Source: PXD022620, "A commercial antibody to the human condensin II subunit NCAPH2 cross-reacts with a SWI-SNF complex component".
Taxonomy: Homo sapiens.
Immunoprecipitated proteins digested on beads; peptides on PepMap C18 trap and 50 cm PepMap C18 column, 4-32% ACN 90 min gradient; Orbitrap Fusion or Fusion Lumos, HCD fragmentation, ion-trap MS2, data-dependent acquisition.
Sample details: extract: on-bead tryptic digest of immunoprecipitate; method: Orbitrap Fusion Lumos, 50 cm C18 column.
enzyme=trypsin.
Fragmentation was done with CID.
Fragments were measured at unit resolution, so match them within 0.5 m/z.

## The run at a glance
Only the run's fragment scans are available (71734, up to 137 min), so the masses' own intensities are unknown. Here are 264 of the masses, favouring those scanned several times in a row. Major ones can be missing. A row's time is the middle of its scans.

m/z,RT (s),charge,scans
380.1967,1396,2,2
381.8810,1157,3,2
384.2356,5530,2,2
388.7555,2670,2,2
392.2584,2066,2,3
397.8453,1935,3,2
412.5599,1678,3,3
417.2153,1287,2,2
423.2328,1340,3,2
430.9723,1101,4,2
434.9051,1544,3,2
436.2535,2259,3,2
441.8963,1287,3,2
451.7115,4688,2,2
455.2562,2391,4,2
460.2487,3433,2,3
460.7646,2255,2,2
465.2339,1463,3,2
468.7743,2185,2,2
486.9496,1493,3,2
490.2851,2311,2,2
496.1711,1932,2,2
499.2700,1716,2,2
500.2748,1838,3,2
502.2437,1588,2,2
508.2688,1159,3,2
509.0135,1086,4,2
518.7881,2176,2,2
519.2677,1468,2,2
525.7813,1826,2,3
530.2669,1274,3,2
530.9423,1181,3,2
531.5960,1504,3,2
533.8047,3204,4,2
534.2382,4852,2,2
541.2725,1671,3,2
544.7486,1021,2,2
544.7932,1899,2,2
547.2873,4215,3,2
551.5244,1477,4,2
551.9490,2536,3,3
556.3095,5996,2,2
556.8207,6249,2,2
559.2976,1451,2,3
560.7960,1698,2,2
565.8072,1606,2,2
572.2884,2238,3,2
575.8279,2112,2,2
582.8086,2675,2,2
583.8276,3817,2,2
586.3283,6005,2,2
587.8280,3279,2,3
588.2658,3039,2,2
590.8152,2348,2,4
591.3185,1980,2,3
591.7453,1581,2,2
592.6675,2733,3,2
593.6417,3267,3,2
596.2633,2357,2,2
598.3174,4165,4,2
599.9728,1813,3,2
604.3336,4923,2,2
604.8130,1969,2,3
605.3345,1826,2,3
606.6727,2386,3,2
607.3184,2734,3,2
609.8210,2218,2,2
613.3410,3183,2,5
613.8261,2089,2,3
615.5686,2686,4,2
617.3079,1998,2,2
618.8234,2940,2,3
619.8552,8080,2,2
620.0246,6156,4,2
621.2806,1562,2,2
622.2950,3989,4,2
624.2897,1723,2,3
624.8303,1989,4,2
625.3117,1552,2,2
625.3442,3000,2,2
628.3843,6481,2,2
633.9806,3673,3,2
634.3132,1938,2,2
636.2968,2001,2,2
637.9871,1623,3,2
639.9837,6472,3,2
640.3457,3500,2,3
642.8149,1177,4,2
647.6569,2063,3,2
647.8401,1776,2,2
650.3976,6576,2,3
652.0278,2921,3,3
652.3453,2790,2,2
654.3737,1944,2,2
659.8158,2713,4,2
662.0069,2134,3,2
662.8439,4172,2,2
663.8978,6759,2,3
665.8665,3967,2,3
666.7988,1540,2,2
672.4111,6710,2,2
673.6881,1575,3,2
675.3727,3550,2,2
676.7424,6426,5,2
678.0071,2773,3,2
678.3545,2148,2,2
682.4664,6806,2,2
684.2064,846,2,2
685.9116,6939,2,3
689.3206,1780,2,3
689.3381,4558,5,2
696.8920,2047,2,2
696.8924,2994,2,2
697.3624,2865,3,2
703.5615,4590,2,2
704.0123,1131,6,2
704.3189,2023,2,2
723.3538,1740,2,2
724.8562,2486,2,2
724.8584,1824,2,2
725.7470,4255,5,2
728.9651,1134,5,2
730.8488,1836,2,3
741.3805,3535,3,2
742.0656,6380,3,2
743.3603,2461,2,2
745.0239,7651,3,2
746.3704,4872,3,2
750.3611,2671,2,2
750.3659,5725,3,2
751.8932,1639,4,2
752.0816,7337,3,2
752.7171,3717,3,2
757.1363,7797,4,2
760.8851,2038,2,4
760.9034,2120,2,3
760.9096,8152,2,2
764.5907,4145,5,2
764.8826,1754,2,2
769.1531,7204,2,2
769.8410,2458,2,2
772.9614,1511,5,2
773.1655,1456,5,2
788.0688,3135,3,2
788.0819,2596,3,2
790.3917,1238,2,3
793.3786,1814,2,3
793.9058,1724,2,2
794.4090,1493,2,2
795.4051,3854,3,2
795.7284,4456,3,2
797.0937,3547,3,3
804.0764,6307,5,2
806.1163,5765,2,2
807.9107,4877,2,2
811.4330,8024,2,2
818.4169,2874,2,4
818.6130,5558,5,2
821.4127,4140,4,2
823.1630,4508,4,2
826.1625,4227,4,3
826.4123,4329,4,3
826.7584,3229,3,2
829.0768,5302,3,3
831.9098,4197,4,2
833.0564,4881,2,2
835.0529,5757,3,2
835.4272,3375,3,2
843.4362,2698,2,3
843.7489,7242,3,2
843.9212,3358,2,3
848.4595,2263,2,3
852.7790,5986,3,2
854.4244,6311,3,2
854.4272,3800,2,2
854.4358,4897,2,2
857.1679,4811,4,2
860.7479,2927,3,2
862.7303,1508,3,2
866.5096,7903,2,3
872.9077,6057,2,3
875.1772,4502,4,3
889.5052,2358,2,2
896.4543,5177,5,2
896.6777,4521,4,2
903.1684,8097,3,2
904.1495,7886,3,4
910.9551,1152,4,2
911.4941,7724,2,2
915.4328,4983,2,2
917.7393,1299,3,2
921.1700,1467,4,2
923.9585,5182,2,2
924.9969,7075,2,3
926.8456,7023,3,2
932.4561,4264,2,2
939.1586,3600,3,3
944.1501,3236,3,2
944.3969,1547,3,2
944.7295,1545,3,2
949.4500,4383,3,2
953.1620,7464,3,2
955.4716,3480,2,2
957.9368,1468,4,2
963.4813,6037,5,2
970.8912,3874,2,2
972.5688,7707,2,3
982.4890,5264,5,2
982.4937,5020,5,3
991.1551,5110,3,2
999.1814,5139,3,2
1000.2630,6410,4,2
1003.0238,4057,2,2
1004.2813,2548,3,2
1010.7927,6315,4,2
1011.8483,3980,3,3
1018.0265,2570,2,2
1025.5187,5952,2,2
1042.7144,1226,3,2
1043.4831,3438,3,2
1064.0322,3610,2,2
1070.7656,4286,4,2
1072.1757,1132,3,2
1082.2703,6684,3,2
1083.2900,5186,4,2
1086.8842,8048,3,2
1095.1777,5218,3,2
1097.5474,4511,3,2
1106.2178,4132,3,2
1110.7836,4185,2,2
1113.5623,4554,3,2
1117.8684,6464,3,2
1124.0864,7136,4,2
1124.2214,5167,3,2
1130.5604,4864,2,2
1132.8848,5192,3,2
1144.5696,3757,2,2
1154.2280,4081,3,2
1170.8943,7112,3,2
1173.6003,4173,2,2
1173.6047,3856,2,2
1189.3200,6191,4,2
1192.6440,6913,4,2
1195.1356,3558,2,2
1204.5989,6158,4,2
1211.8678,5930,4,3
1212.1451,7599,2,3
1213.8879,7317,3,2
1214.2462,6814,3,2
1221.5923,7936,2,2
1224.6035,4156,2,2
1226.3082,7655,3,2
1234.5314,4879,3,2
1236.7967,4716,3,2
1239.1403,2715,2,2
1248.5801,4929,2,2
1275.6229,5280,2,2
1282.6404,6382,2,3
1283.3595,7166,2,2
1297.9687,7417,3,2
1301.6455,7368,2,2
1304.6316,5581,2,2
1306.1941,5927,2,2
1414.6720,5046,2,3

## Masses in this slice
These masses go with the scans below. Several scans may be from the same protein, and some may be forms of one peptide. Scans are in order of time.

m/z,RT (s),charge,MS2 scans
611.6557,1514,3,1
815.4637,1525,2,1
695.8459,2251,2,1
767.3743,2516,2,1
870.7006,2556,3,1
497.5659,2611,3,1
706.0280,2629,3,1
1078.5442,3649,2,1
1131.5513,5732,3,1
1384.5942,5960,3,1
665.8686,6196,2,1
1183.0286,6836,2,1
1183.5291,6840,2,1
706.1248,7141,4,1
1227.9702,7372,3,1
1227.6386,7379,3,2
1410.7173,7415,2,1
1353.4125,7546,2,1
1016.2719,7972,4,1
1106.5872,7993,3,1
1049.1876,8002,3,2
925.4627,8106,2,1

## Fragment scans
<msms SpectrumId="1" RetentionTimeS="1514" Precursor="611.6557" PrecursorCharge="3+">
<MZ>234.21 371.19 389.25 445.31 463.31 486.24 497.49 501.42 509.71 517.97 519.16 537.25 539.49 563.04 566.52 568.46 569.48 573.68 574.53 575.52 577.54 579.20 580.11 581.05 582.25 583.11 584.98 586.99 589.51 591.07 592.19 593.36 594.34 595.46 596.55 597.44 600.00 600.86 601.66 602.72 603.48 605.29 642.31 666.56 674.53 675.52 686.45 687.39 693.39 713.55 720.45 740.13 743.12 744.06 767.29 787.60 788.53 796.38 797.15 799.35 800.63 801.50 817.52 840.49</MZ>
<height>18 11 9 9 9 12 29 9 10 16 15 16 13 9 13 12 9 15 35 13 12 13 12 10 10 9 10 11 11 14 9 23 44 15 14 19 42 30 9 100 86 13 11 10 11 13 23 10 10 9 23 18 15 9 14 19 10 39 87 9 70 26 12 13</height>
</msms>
What each peak is: y2 = 234.21 | y4 = 486.24 | y6 = 686.45 | y7 = 799.35 | y9²⁺ = 497.49 | y12²⁺ = 675.52 | y13²⁺ = 740.13 | y14²⁺ = 796.38 | b7 = 840.49 | b9²⁺ = 517.97 | b10²⁺ = 574.53 | b12²⁺ = 674.53 | b13²⁺ = 743.12 | b14²⁺ = 800.63 | b5-H2O = 594.34 | b5-H2O+i = 595.46 | y6+i = 687.39
Best hit: LKLEQIDGHIAEHN(deam)SK (prob. 0.98)

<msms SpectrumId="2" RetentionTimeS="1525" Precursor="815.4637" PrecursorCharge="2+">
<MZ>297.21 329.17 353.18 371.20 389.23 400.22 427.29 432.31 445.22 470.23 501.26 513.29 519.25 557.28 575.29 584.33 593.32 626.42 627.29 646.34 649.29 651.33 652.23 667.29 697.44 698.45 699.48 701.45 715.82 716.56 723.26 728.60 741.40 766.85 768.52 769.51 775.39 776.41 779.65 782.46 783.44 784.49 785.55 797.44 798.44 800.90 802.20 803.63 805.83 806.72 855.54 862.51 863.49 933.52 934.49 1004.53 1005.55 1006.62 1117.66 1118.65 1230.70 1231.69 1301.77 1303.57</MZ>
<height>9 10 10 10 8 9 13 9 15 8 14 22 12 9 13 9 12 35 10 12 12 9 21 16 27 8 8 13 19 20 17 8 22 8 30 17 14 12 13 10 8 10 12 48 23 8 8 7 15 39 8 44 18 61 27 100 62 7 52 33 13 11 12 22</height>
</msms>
What each peak is: y3 = 432.31 | y5 = 646.34 | y6 = 775.39 | y7 = 862.51 | y8 = 933.52 | y9 = 1004.53 | y10 = 1117.66 | y11 = 1230.70 | y12 = 1301.77 | b3 = 329.17 | b4 = 400.22 | b5 = 513.29 | b6 = 626.42 | b7 = 697.44 | b8 = 768.52 | b9 = 855.54 | b14²⁺ = 728.60 | prec-H2O²⁺ = 806.72 | b6+i = 627.29 | b7+i = 698.45 | b8+i = 769.51 | y7+i = 863.49 | y8+i = 934.49 | y9+i = 1005.55 | y10+i = 1118.65 | y11+i = 1231.69
Best hit: AKEALIAASETLKER (prob. 0.99)

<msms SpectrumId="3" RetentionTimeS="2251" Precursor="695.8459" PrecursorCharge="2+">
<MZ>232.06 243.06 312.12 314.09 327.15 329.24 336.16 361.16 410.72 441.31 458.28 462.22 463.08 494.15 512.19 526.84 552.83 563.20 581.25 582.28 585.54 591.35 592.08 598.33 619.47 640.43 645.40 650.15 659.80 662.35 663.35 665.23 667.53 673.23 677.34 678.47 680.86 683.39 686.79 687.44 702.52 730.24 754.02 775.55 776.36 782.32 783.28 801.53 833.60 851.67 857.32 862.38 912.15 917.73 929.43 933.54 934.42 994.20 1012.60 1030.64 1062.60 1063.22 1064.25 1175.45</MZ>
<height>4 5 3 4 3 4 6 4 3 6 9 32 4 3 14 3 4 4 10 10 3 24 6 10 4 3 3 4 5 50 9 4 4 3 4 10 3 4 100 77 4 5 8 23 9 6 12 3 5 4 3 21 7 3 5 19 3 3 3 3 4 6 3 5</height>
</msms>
What each peak is: y2 = 232.06 | y3 = 361.16 | y4 = 462.22 | y5 = 591.35 | y6 = 662.35 | y7 = 775.55 | y8 = 862.38 | y9 = 933.54 | y10 = 1062.60 | b3 = 329.24 | b4 = 458.28 | b9 = 929.43 | b10 = 1030.64 | y6-NH3 = 645.40 | b3-NH3 = 312.12 | b4-NH3 = 441.31 | b5-NH3 = 512.19 | b6-H2O = 598.33 | b10-H2O = 1012.60 | prec-H2O²⁺ = 686.79 | y4+i = 463.08 | y6+i = 663.35 | y7+i = 776.36 | y9+i = 934.42
Best hit: QSLEASLAETEGR (prob. 0.99)

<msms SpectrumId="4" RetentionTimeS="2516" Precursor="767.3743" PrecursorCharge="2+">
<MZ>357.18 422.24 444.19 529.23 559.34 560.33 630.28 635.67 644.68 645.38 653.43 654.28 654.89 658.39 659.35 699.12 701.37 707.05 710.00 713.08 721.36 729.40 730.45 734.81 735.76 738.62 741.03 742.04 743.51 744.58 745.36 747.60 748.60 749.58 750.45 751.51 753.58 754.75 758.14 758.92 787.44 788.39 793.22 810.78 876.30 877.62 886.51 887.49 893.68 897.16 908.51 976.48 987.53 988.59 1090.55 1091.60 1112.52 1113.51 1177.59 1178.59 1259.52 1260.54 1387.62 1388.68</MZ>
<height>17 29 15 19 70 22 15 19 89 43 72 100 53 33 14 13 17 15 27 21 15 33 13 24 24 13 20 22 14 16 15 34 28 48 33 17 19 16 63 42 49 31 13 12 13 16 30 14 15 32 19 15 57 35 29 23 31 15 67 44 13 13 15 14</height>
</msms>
What each peak is: y3 = 422.24 | y4 = 559.34 | y5 = 658.39 | y6 = 787.44 | y7 = 886.51 | y8 = 987.53 | y9 = 1090.55 | y10 = 1177.59 | y11²⁺ = 653.43 | y12²⁺ = 710.00 | b3 = 357.18 | b4 = 444.19 | b8 = 876.30 | b10 = 1112.52 | b11 = 1259.52 | b12 = 1387.62 | b5-H2O = 529.23 | b6-H2O = 630.28 | prec-H2O²⁺ = 758.14 | y4+i = 560.33 | y5+i = 659.35 | y6+i = 788.39 | y7+i = 887.49 | y8+i = 988.59 | y9+i = 1091.60 | b10+i = 1113.51 | y10+i = 1178.59 | b12+i = 1388.68
Best hit: DIQSCTVEVHFQK (prob. 0.90)

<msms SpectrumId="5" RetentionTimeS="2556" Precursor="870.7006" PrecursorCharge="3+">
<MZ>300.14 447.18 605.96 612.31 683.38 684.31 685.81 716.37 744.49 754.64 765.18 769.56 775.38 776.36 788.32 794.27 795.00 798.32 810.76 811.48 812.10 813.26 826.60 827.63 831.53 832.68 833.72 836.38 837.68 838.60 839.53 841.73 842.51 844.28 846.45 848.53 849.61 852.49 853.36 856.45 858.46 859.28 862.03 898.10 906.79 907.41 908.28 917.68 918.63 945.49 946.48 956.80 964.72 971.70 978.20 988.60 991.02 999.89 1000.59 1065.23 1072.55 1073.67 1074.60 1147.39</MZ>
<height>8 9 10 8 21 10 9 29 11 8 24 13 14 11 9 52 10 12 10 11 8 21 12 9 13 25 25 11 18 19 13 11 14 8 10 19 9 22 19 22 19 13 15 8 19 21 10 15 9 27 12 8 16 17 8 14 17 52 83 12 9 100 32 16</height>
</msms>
What each peak is: y5 = 683.38 | y7 = 945.49 | y9²⁺ = 605.96 | y11²⁺ = 744.49 | y12²⁺ = 813.26 | y13²⁺ = 856.45 | y15²⁺ = 971.70 | y16²⁺ = 999.89 | y18²⁺ = 1147.39 | y19³⁺ = 794.27 | b5 = 612.31 | b13²⁺ = 769.56 | b16²⁺ = 964.72 | b18²⁺ = 1072.55 | b3-H2O = 300.14 | b4-H2O = 447.18 | y6 or b7 = 798.32 | b15-H2O²⁺ or y14-H2O²⁺ = 898.10 | y8 or y17²⁺ = 1073.67 | y5+i = 684.31 | y7+i = 946.48
Best hit: DDSFFGETSHNYHKFDSEYER (prob. 0.99)

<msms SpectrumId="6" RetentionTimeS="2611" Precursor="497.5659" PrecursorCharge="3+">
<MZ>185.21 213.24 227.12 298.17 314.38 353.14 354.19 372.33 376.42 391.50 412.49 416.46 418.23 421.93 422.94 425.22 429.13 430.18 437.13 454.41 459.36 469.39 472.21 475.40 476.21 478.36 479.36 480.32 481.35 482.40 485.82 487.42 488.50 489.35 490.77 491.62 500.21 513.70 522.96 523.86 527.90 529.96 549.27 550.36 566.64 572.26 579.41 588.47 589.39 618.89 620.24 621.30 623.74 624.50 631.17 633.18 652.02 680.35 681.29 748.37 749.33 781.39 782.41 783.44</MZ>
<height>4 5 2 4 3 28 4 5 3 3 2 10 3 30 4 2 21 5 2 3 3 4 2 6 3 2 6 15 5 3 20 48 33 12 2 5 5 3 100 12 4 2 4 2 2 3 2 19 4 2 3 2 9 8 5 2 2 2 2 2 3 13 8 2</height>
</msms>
What each peak is: y7²⁺ = 421.93 | y8²⁺ = 487.42 | y9²⁺ = 522.96 | y10²⁺ = 588.47 | y11²⁺ = 623.74 | y11³⁺ = 416.46 | b7 = 748.37 | b4-H2O = 429.13 | b4-H2O+i = 430.18
Best hit: EDAMAMVDHCLKK (prob. 0.90)

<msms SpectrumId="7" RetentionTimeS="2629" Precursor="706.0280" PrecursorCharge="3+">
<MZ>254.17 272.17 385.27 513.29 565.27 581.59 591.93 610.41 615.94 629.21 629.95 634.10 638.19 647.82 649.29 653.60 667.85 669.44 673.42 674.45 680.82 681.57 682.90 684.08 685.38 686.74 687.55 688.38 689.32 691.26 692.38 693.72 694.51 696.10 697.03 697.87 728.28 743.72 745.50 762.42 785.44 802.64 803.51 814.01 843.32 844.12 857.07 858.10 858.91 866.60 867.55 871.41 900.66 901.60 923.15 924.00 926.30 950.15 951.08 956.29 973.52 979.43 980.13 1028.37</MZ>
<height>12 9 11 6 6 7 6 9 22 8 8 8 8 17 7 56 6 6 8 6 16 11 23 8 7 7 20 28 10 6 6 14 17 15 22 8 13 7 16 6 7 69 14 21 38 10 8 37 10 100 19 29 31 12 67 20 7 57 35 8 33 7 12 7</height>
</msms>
What each peak is: y5 = 688.38 | y11²⁺ = 680.82 | y12²⁺ = 745.50 | y13²⁺ = 802.64 | y14²⁺ = 866.60 | y15²⁺ = 923.15 | y15³⁺ = 615.94 | y16²⁺ = 979.43 | y16³⁺ = 653.60 | b3 = 272.17 | b4 = 385.27 | b5 = 513.29 | b8 = 843.32 | b3-H2O = 254.17 | b6-NH3 = 610.41 | b12-H2O²⁺ = 649.29 | y5+i = 689.32 | b8+i = 844.12
Best hit: ASLLQNESTNEQLQIHYK (prob. 0.90)

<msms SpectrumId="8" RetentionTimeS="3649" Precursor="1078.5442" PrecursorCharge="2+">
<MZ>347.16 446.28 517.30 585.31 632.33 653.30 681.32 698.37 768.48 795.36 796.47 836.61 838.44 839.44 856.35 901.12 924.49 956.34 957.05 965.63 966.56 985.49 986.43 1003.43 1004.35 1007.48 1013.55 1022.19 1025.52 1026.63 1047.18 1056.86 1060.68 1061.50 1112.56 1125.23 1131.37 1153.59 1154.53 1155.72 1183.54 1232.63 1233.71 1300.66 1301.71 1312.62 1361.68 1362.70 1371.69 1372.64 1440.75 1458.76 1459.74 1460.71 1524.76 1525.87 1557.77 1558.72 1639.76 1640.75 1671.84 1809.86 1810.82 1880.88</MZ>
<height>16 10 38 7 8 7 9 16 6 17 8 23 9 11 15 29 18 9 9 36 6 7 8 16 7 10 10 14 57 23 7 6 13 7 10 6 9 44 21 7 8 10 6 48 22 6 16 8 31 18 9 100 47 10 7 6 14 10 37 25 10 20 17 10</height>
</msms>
What each peak is: y3 = 347.16 | y4 = 446.28 | y5 = 517.30 | y6 = 632.33 | y7 = 795.36 | y8 = 924.49 | y9 = 1025.52 | y10 = 1153.59 | y11 = 1300.66 | y12 = 1371.69 | y13 = 1458.76 | y14 = 1557.77 | y15 = 1671.84 | y15²⁺ = 836.61 | y16²⁺ = 901.12 | y17²⁺ = 965.63 | y18²⁺ = 1022.19 | b6 = 698.37 | b8 = 856.35 | b9 = 1003.43 | b11 = 1232.63 | b12 = 1361.68 | b13 = 1524.76 | b14 = 1639.76 | b16 = 1809.86 | b17 = 1880.88 | y9-H2O = 1007.48 | y13-H2O = 1440.75 | b6-NH3 = 681.32 | b7-NH3 = 768.48 | b8-H2O = 838.44 | b8-NH3 = 839.44 | b9-H2O = 985.49 | b9-NH3 = 986.43 | y7+i = 796.47 | b9+i = 1004.35 | y9+i = 1026.63 | y10+i = 1154.53 | b11+i = 1233.71 | y11+i = 1301.71 | b12+i = 1362.70 | y12+i = 1372.64 | y13+i = 1459.74 | b13+i = 1525.87 | y14+i = 1558.72 | b14+i = 1640.75 | b16+i = 1810.82
Best hit: LLEENVSAFKTEYDAVAEK (prob. 0.99)

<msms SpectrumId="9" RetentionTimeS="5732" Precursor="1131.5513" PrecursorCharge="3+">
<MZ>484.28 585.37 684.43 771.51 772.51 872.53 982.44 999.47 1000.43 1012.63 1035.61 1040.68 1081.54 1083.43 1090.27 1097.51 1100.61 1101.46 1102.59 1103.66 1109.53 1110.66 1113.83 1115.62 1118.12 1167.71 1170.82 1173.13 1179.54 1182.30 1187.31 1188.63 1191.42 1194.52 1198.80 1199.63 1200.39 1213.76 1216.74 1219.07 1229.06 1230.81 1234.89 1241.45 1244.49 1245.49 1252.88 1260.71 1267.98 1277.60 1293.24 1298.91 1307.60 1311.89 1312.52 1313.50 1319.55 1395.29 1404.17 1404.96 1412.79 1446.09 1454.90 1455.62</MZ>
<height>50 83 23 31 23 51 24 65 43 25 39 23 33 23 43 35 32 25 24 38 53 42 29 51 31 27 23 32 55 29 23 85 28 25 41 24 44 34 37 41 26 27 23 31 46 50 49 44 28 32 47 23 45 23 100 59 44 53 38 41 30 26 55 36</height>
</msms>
What each peak is: y4 = 484.28 | y5 = 585.37 | y6 = 684.43 | y7 = 771.51 | y8 = 872.53 | y9 = 1035.61 | y21²⁺ = 1187.31 | y22²⁺ = 1252.88 | b19²⁺ = 1040.68 | b20²⁺ = 1097.51 | b22²⁺ = 1260.71 | b25²⁺ = 1404.17 | b26²⁺ = 1454.90
Best hit: GKNQAFIEMNTEEAANTMVNYYTSVTPVLR picked at isotope +1 (prob. 0.75); or GKNQAFIEMNTEEAANTMVN(deam)YYTSVTPVLR (prob. 0.10)

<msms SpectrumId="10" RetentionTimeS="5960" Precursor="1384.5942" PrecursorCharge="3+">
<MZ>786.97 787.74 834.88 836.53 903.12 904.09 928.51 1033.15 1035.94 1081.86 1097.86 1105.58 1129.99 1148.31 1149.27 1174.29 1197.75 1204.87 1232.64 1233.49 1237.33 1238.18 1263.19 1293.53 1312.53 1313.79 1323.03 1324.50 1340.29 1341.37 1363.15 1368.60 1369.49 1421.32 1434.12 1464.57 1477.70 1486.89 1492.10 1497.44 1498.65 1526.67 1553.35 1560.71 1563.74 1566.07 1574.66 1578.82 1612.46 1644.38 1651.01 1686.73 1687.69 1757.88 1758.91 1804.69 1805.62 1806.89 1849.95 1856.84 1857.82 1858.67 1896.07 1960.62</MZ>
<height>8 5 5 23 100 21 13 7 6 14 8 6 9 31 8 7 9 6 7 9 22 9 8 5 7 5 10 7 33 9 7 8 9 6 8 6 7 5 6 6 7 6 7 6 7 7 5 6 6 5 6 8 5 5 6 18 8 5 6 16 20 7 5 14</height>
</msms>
What each peak is: y12 = 1368.60 | y16 = 1804.69 | y16²⁺ = 903.12 | y18²⁺ = 1033.15 | y19²⁺ = 1097.86 | y20²⁺ = 1148.31 | y22²⁺ = 1233.49 | y27²⁺ = 1477.70 | y29²⁺ = 1563.74 | y30²⁺ = 1612.46 | b9 = 928.51 | b17 = 1686.73 | b18 = 1757.88 | b19 = 1856.84 | b23²⁺ = 1174.29 | y11-H2O = 1293.53 | y21²⁺ or b12 = 1197.75 | b17+i = 1687.69 | b18+i = 1758.91 | y16+i = 1805.62 | b19+i = 1857.82
Best hit: LGLGIDEDDPTADDTSAAVTEEMPPLEGDDDTSRMEEVD picked at isotope +1 (prob. 0.25)

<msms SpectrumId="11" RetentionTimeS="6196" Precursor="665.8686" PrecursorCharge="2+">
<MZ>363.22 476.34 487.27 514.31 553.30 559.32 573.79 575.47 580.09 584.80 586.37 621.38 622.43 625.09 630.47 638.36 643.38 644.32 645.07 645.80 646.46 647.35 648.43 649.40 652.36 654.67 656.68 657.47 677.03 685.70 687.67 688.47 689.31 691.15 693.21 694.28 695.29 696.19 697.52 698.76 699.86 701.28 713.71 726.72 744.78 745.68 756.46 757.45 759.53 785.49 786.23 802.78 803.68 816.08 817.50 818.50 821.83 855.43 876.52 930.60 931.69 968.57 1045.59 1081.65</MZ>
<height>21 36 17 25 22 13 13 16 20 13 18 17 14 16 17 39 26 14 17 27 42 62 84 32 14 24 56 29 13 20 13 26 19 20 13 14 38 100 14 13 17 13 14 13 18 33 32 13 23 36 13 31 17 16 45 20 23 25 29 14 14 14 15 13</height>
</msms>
What each peak is: y3 = 363.22 | y4 = 476.34 | y5 = 575.47 | y6 = 688.47 | y7 = 817.50 | y8 = 930.60 | y9 = 1045.59 | y10²⁺ = 580.09 | b5 = 514.31 | b6 = 643.38 | b7 = 756.46 | b8 = 855.43 | b9 = 968.57 | b10 = 1081.65 | prec-H2O²⁺ = 656.68 | b6+i = 644.32 | b7+i = 757.45 | y7+i = 818.50
Best hit: GDLDLELVLLCK (prob. 0.90)

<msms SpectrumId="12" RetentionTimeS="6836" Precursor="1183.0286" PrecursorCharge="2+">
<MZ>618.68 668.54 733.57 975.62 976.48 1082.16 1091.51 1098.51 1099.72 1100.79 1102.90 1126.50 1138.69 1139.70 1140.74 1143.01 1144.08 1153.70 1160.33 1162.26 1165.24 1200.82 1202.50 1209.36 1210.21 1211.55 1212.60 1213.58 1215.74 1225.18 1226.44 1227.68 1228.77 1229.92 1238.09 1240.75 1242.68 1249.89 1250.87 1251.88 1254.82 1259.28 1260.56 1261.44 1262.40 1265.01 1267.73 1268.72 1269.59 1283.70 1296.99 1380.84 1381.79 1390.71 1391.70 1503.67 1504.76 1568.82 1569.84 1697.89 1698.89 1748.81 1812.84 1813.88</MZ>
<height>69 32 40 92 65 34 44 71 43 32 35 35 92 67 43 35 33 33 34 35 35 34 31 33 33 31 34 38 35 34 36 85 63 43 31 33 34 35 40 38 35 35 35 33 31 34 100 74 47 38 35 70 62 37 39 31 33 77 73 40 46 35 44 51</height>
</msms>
What each peak is: y7 = 733.57 | y9 = 975.62 | y10 = 1138.69 | y11 = 1267.73 | y12 = 1380.84 | y14 = 1568.82 | y15 = 1697.89 | y16 = 1812.84 | b10 = 1098.51 | b11 = 1227.68 | b12 = 1390.71 | b13 = 1503.67 | y9+i = 976.48 | y10+i = 1139.70 | b11+i = 1228.77 | y11+i = 1268.72 | y12+i = 1381.79 | b12+i = 1391.70 | b13+i = 1504.76 | y14+i = 1569.84 | y15+i = 1698.89 | y16+i = 1813.88
Best hit: GQTEHDEGMLEYLEDIIGCGR (prob. 0.90)

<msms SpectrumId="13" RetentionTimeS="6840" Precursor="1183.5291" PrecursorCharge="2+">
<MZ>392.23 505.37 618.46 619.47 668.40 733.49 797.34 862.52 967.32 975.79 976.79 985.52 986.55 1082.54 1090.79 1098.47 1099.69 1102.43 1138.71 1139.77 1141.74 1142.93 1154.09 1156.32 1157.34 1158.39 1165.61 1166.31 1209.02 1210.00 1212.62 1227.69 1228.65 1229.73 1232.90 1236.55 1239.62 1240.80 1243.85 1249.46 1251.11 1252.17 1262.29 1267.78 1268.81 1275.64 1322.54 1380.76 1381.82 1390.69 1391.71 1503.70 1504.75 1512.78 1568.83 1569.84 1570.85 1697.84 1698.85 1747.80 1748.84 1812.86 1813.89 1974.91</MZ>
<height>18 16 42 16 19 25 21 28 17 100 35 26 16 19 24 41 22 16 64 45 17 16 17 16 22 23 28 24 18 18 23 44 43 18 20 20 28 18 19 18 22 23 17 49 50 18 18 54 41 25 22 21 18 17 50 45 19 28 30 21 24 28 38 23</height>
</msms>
What each peak is: y4 = 392.23 | y5 = 505.37 | y6 = 618.46 | y7 = 733.49 | y8 = 862.52 | y10 = 1138.71 | y11 = 1267.78 | y12 = 1380.76 | y14 = 1568.83 | y15 = 1697.84 | y16 = 1812.86 | y19²⁺ = 1090.79 | b6 = 668.40 | b7 = 797.34 | b9 = 985.52 | b10 = 1098.47 | b11 = 1227.69 | b12 = 1390.69 | b13 = 1503.70 | b15 = 1747.80 | y17²⁺ or y9 = 975.79 | y6+i = 619.47 | b9+i = 986.55 | y10+i = 1139.77 | y11+i = 1268.81 | y12+i = 1381.82 | b12+i = 1391.71 | b13+i = 1504.75 | y14+i = 1569.84 | y15+i = 1698.85 | b15+i = 1748.84 | y16+i = 1813.89
Best hit: GQTEHDEGMLEYLEDIIGCGR picked at isotope +1 (prob. 0.90)

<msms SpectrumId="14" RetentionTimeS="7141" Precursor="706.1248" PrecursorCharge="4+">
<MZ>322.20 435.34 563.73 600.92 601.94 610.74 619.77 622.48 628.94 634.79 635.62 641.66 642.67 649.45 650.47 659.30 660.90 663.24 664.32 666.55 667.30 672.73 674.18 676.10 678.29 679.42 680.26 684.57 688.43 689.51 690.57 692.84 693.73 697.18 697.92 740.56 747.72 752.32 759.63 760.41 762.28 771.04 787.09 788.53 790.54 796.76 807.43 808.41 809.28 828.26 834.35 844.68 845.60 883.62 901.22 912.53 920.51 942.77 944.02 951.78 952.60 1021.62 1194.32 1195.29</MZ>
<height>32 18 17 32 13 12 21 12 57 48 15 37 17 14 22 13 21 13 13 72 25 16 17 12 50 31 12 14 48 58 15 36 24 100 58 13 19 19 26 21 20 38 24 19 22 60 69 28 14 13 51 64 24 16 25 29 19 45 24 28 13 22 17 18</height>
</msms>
What each peak is: y2 = 322.20 | y3 = 435.34 | y5 = 678.29 | y6 = 807.43 | y7 = 920.51 | y8 = 1021.62 | b14²⁺ = 771.04 | b15²⁺ = 844.68 | b16²⁺ = 901.22 | b17²⁺ = 951.78 | b17³⁺ = 634.79 | b21²⁺ = 1194.32 | b21³⁺ = 796.76 | b22³⁺ = 834.35 | y6+i = 808.41
Best hit: EKDALEGEKNIAIEFLTLENEIFR (prob. 0.90)

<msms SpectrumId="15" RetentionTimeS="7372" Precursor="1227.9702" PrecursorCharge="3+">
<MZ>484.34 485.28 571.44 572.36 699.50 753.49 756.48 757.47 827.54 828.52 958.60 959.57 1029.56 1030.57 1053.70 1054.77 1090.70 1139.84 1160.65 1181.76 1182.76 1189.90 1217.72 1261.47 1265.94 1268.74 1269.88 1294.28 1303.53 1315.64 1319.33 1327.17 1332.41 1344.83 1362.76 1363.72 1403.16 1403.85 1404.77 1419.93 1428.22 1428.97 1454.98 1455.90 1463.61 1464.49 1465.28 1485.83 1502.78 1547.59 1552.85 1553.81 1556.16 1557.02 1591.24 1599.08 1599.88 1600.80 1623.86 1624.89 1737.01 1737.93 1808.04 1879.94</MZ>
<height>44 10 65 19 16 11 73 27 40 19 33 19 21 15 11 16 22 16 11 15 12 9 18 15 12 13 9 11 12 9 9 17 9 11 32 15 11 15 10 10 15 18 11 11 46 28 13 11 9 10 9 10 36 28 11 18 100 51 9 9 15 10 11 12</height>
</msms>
What each peak is: y4 = 484.34 | y5 = 571.44 | y6 = 699.50 | y7 = 756.48 | y8 = 827.54 | y9 = 958.60 | y11 = 1160.65 | y12 = 1217.72 | y14 = 1403.85 | y15 = 1502.78 | y28²⁺ = 1315.64 | b8 = 753.49 | b11 = 1053.70 | b12 = 1181.76 | b13 = 1268.74 | b16 = 1553.81 | b20 = 1879.94 | b24²⁺ = 1090.70 | b29²⁺ = 1327.17 | b30²⁺ = 1362.76 | b31²⁺ = 1428.22 | b32²⁺ = 1463.61 | b34²⁺ = 1556.16 | b35²⁺ = 1599.88 | y15-NH3 = 1485.83 | b32-H2O²⁺ = 1454.98 | y10 or y22²⁺ = 1029.56 | y4+i = 485.28 | y5+i = 572.36 | y7+i = 757.47 | y8+i = 828.52 | y9+i = 959.57 | b12+i = 1182.76 | b13+i = 1269.88 | y14+i = 1404.77
Best hit: AQAALQAVNSVQSGN(deam)LALAASAAAVDAGMAMAGQSPVLR (prob. 0.50); or AQAALQAVN(deam)SVQSGNLALAASAAAVDAGMAMAGQSPVLR (prob. 0.10); or AQAALQAVNSVQ(deam)SGNLALAASAAAVDAGMAMAGQSPVLR (prob. 0.10)

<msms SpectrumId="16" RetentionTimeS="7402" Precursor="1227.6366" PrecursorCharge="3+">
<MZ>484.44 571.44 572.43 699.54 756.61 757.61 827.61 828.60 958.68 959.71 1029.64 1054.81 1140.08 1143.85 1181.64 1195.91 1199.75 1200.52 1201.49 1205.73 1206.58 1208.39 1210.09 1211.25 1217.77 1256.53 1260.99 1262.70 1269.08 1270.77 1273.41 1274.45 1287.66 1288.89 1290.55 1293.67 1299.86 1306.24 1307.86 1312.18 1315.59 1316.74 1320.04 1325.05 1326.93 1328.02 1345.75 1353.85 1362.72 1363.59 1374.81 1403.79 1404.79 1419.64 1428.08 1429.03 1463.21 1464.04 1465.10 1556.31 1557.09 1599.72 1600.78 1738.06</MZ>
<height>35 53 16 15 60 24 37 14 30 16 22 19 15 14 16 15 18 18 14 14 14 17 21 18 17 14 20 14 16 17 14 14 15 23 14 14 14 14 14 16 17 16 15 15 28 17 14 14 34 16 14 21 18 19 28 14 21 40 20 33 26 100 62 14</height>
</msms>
What each peak is: y4 = 484.44 | y5 = 571.44 | y6 = 699.54 | y7 = 756.61 | y8 = 827.61 | y9 = 958.68 | y10 = 1029.64 | y12 = 1217.77 | y13 = 1288.89 | y14 = 1403.79 | b12 = 1181.64 | b23²⁺ = 1054.81 | b29²⁺ = 1326.93 | b31²⁺ = 1428.08 | b32²⁺ = 1463.21 | b35²⁺ = 1599.72 | y12-H2O = 1199.75 | y13-H2O = 1270.77 | b14-H2O = 1307.86 | y5+i = 572.43 | y7+i = 757.61 | y8+i = 828.60 | y9+i = 959.71 | y14+i = 1404.79
Best hit: AQAALQAVNSVQSGNLALAASAAAVDAGMAMAGQSPVLR (prob. 0.90)

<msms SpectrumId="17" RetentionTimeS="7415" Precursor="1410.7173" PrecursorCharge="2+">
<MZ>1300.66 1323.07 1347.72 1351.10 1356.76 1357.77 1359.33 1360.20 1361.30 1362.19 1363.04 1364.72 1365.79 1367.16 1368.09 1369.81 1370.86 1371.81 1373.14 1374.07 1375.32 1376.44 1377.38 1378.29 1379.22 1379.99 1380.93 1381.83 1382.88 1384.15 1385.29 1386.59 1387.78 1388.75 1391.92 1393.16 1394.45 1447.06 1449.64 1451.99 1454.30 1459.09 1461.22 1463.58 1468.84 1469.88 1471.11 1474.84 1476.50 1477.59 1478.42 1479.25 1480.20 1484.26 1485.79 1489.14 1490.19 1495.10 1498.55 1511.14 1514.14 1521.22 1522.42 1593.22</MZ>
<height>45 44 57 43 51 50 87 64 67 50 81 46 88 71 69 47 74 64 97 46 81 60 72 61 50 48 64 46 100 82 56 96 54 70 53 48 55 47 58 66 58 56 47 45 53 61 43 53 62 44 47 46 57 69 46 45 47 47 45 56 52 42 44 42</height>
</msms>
What each peak is: no assignments
Best hit: unknown

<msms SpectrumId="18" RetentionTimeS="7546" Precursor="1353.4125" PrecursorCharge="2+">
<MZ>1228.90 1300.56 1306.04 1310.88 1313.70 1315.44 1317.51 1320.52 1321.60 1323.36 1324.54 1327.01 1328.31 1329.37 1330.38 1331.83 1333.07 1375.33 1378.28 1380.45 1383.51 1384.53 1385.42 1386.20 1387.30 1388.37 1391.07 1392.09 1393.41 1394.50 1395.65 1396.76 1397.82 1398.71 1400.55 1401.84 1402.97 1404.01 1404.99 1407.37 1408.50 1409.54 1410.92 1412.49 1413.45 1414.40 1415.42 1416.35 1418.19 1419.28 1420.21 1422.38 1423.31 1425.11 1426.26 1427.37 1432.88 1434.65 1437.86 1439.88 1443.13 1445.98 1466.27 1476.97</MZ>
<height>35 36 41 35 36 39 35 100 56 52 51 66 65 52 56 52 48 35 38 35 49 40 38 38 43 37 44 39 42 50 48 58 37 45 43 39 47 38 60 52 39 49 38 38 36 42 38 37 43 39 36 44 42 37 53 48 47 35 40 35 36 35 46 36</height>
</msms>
What each peak is: no assignments
Best hit: not identified

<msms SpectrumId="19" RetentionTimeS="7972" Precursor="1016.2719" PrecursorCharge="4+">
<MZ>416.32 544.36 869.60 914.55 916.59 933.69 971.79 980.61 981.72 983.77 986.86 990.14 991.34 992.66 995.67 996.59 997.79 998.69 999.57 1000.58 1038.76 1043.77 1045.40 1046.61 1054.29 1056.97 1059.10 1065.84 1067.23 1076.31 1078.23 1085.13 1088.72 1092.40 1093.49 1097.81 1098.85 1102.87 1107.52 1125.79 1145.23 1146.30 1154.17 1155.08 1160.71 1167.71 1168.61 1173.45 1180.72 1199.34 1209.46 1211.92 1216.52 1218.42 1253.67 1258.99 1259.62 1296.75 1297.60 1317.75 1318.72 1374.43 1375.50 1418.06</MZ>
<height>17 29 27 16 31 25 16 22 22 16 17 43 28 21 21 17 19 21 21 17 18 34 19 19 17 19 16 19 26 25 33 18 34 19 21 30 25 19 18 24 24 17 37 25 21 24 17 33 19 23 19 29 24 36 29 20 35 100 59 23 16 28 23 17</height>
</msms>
What each peak is: y3 = 416.32 | y4 = 544.36 | y7 = 914.55 | y8 = 1043.77 | y17²⁺ = 998.69 | b12 = 1216.52 | b16²⁺ = 869.60 | b17²⁺ = 933.69 | b18²⁺ = 990.14 | b20²⁺ = 1097.81 | b21²⁺ = 1154.17 | b22²⁺ = 1218.42 | b23²⁺ = 1253.67 | b24²⁺ = 1317.75 | b25²⁺ = 1374.43 | b26²⁺ = 1418.06 | b20-H2O²⁺ = 1088.72 | b21-H2O²⁺ = 1145.23
Best hit: QSLEASLAETEGRYCVQLSQIQAQISALEEQLQQIR picked at isotope +1 (prob. 0.85)

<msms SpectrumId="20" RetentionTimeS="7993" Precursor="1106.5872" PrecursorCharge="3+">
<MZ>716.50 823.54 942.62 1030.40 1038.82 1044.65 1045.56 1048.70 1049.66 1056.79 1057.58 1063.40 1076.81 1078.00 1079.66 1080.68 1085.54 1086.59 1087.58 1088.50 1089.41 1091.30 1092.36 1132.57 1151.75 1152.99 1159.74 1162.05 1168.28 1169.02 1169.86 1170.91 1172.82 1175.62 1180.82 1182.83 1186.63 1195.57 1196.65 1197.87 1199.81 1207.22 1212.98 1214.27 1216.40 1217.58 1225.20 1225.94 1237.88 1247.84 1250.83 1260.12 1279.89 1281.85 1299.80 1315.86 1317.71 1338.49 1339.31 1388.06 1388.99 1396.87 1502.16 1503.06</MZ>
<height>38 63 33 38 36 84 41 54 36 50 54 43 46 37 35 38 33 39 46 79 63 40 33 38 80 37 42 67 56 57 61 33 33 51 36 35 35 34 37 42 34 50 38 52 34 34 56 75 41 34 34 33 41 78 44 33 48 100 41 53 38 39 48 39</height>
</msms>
What each peak is: y22²⁺ = 1225.20 | y23²⁺ = 1281.85 | y24²⁺ = 1338.49 | y25²⁺ = 1388.06 | y27²⁺ = 1502.16 | b23²⁺ = 1247.84 | y7 or y15²⁺ = 823.54
Best hit: SVKDLVILLYETALLSSGFSLEDPQTHANR picked at isotope +1 (prob. 0.60)

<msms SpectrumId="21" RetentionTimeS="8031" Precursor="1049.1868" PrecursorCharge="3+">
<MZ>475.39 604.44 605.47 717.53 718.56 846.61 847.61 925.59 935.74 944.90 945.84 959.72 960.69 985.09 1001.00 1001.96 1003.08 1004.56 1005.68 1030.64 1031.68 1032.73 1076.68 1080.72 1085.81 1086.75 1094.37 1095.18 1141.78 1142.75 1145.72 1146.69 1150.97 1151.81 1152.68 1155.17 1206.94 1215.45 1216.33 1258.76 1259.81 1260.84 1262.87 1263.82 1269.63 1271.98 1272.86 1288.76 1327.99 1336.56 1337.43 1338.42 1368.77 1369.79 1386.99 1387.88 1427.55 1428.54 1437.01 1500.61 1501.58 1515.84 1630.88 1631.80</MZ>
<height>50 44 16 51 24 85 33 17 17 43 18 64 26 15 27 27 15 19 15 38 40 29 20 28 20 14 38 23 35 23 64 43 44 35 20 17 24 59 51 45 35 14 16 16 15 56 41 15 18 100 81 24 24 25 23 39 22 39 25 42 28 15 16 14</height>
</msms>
What each peak is: y4 = 475.39 | y5 = 604.44 | y6 = 717.53 | y7 = 846.61 | y8 = 959.72 | y9 = 1030.64 | y10 = 1145.72 | y11 = 1258.76 | y12 = 1387.88 | b8 = 925.59 | b11 = 1269.63 | b12 = 1368.77 | b16²⁺ = 944.90 | b17²⁺ = 1001.00 | b19²⁺ = 1094.37 | b20²⁺ = 1150.97 | b21²⁺ = 1215.45 | b22²⁺ = 1271.98 | b23²⁺ = 1336.56 | b24²⁺ = 1386.99 | b26²⁺ = 1500.61 | y12-H2O = 1369.79 | b16-H2O²⁺ = 935.74 | b22-H2O²⁺ = 1262.87 | b10 or b20-H2O²⁺ = 1141.78 | b13 or y13 = 1515.84 | y14 or b14 = 1630.88 | y5+i = 605.47 | y6+i = 718.56 | y7+i = 847.61 | y8+i = 960.69 | y10+i = 1146.69 | y11+i = 1259.81
Best hit: IHESIVMDLCQVFDQELDALEIETVQK (prob. 0.90)

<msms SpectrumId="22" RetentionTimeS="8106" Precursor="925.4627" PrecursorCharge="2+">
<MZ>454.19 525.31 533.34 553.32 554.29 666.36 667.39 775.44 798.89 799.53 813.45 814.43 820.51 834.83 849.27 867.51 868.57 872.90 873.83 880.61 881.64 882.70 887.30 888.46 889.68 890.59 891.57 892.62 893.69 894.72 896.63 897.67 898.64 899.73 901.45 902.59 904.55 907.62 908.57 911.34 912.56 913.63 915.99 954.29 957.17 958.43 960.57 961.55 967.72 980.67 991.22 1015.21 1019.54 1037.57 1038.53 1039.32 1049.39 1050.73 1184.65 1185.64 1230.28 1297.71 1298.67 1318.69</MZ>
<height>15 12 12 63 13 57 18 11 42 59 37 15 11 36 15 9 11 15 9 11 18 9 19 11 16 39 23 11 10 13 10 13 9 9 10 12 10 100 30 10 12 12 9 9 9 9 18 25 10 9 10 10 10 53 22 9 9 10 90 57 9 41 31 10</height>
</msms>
What each peak is: y5 = 533.34 | y7 = 775.44 | y8 = 890.59 | y9 = 1037.57 | y10 = 1184.65 | y11 = 1297.71 | y14²⁺ = 798.89 | y15²⁺ = 834.83 | b5 = 454.19 | b6 = 553.32 | b7 = 666.36 | b8 = 813.45 | b9 = 960.57 | y9-H2O = 1019.54 | a6 = 525.31 | b6+i = 554.29 | b7+i = 667.39 | b8+i = 814.43 | y8+i = 891.57 | y9+i = 1038.53 | y10+i = 1185.64 | y11+i = 1298.67
Best hit: [-17.0265]-QAAPCVLFFDELDSIAK (prob. 0.90)

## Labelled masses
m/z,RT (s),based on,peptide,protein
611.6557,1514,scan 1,LKLEQIDGHIAEHN(deam)SK,SMC4
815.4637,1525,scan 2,AKEALIAASETLKER,SMC4
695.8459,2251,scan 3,QSLEASLAETEGR,"KRT10 (or a close relative), a contaminant"
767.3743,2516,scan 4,DIQSCTVEVHFQK,SMC4
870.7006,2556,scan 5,DDSFFGETSHNYHKFDSEYER,MATR3
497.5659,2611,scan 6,EDAMAMVDHCLKK,MATR3
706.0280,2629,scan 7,ASLLQNESTNEQLQIHYK,COPS4
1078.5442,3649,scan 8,LLEENVSAFKTEYDAVAEK,SMC4
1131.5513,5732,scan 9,GKNQAFIEMNTEEAANTMVNYYTSVTPVLR picked at isotope +1 (modification uncertain),PTBP1
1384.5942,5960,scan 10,LGLGIDEDDPTADDTSAAVTEEMPPLEGDDDTSRMEEVD picked at isotope +1 (only a guess),"HSP90AA1, if the peptide is right"
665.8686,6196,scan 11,GDLDLELVLLCK,ILF3
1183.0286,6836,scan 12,GQTEHDEGMLEYLEDIIGCGR,SMC4
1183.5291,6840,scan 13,GQTEHDEGMLEYLEDIIGCGR picked at isotope +1,SMC4
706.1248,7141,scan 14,EKDALEGEKNIAIEFLTLENEIFR,SMC4
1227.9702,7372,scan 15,AQAALQAVNSVQSGN(deam)LALAASAAAVDAGMAMAGQSPVLR (uncertain),"PTBP1, if the peptide is right"
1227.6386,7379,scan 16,AQAALQAVNSVQSGNLALAASAAAVDAGMAMAGQSPVLR,PTBP1
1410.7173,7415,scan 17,not assigned,-
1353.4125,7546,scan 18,not assigned,-
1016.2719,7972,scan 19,QSLEASLAETEGRYCVQLSQIQAQISALEEQLQQIR picked at isotope +1,"KRT10 (or a close relative), a contaminant"
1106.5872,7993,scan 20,SVKDLVILLYETALLSSGFSLEDPQTHANR picked at isotope +1 (uncertain),"HSP90AA1, if the peptide is right"
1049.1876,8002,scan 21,IHESIVMDLCQVFDQELDALEIETVQK,PRPF8
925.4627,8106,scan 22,[-17.0265]-QAAPCVLFFDELDSIAK,VCP

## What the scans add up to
- Scans 1, 2, 4, 8, 12, 13 and 14: 6 peptides of Structural maintenance of chromosomes protein 4 (SMC4, Q9NTJ3). These scans cover residues 154-166, 242-262, 294-317, 523-537, 858-876 and 1016-1031 of its 1288 residues.
- Scans 3 and 19: 2 peptides of Keratin, type I cytoskeletal 10 (KRT10, P13645), a common contaminant. These scans cover residues 387-422 of its 584 residues.
- Scans 5 and 6: 2 peptides of Matrin-3 (MATR3, P43243). These scans cover residues 232-252 and 543-555 of its 847 residues.
- Scans 9 and 16: 2 peptides of Polypyrimidine tract-binding protein 1 (PTBP1, P26599). These scans cover residues 93-122 and 147-185 of its 557 residues. Scan 15 may belong here too.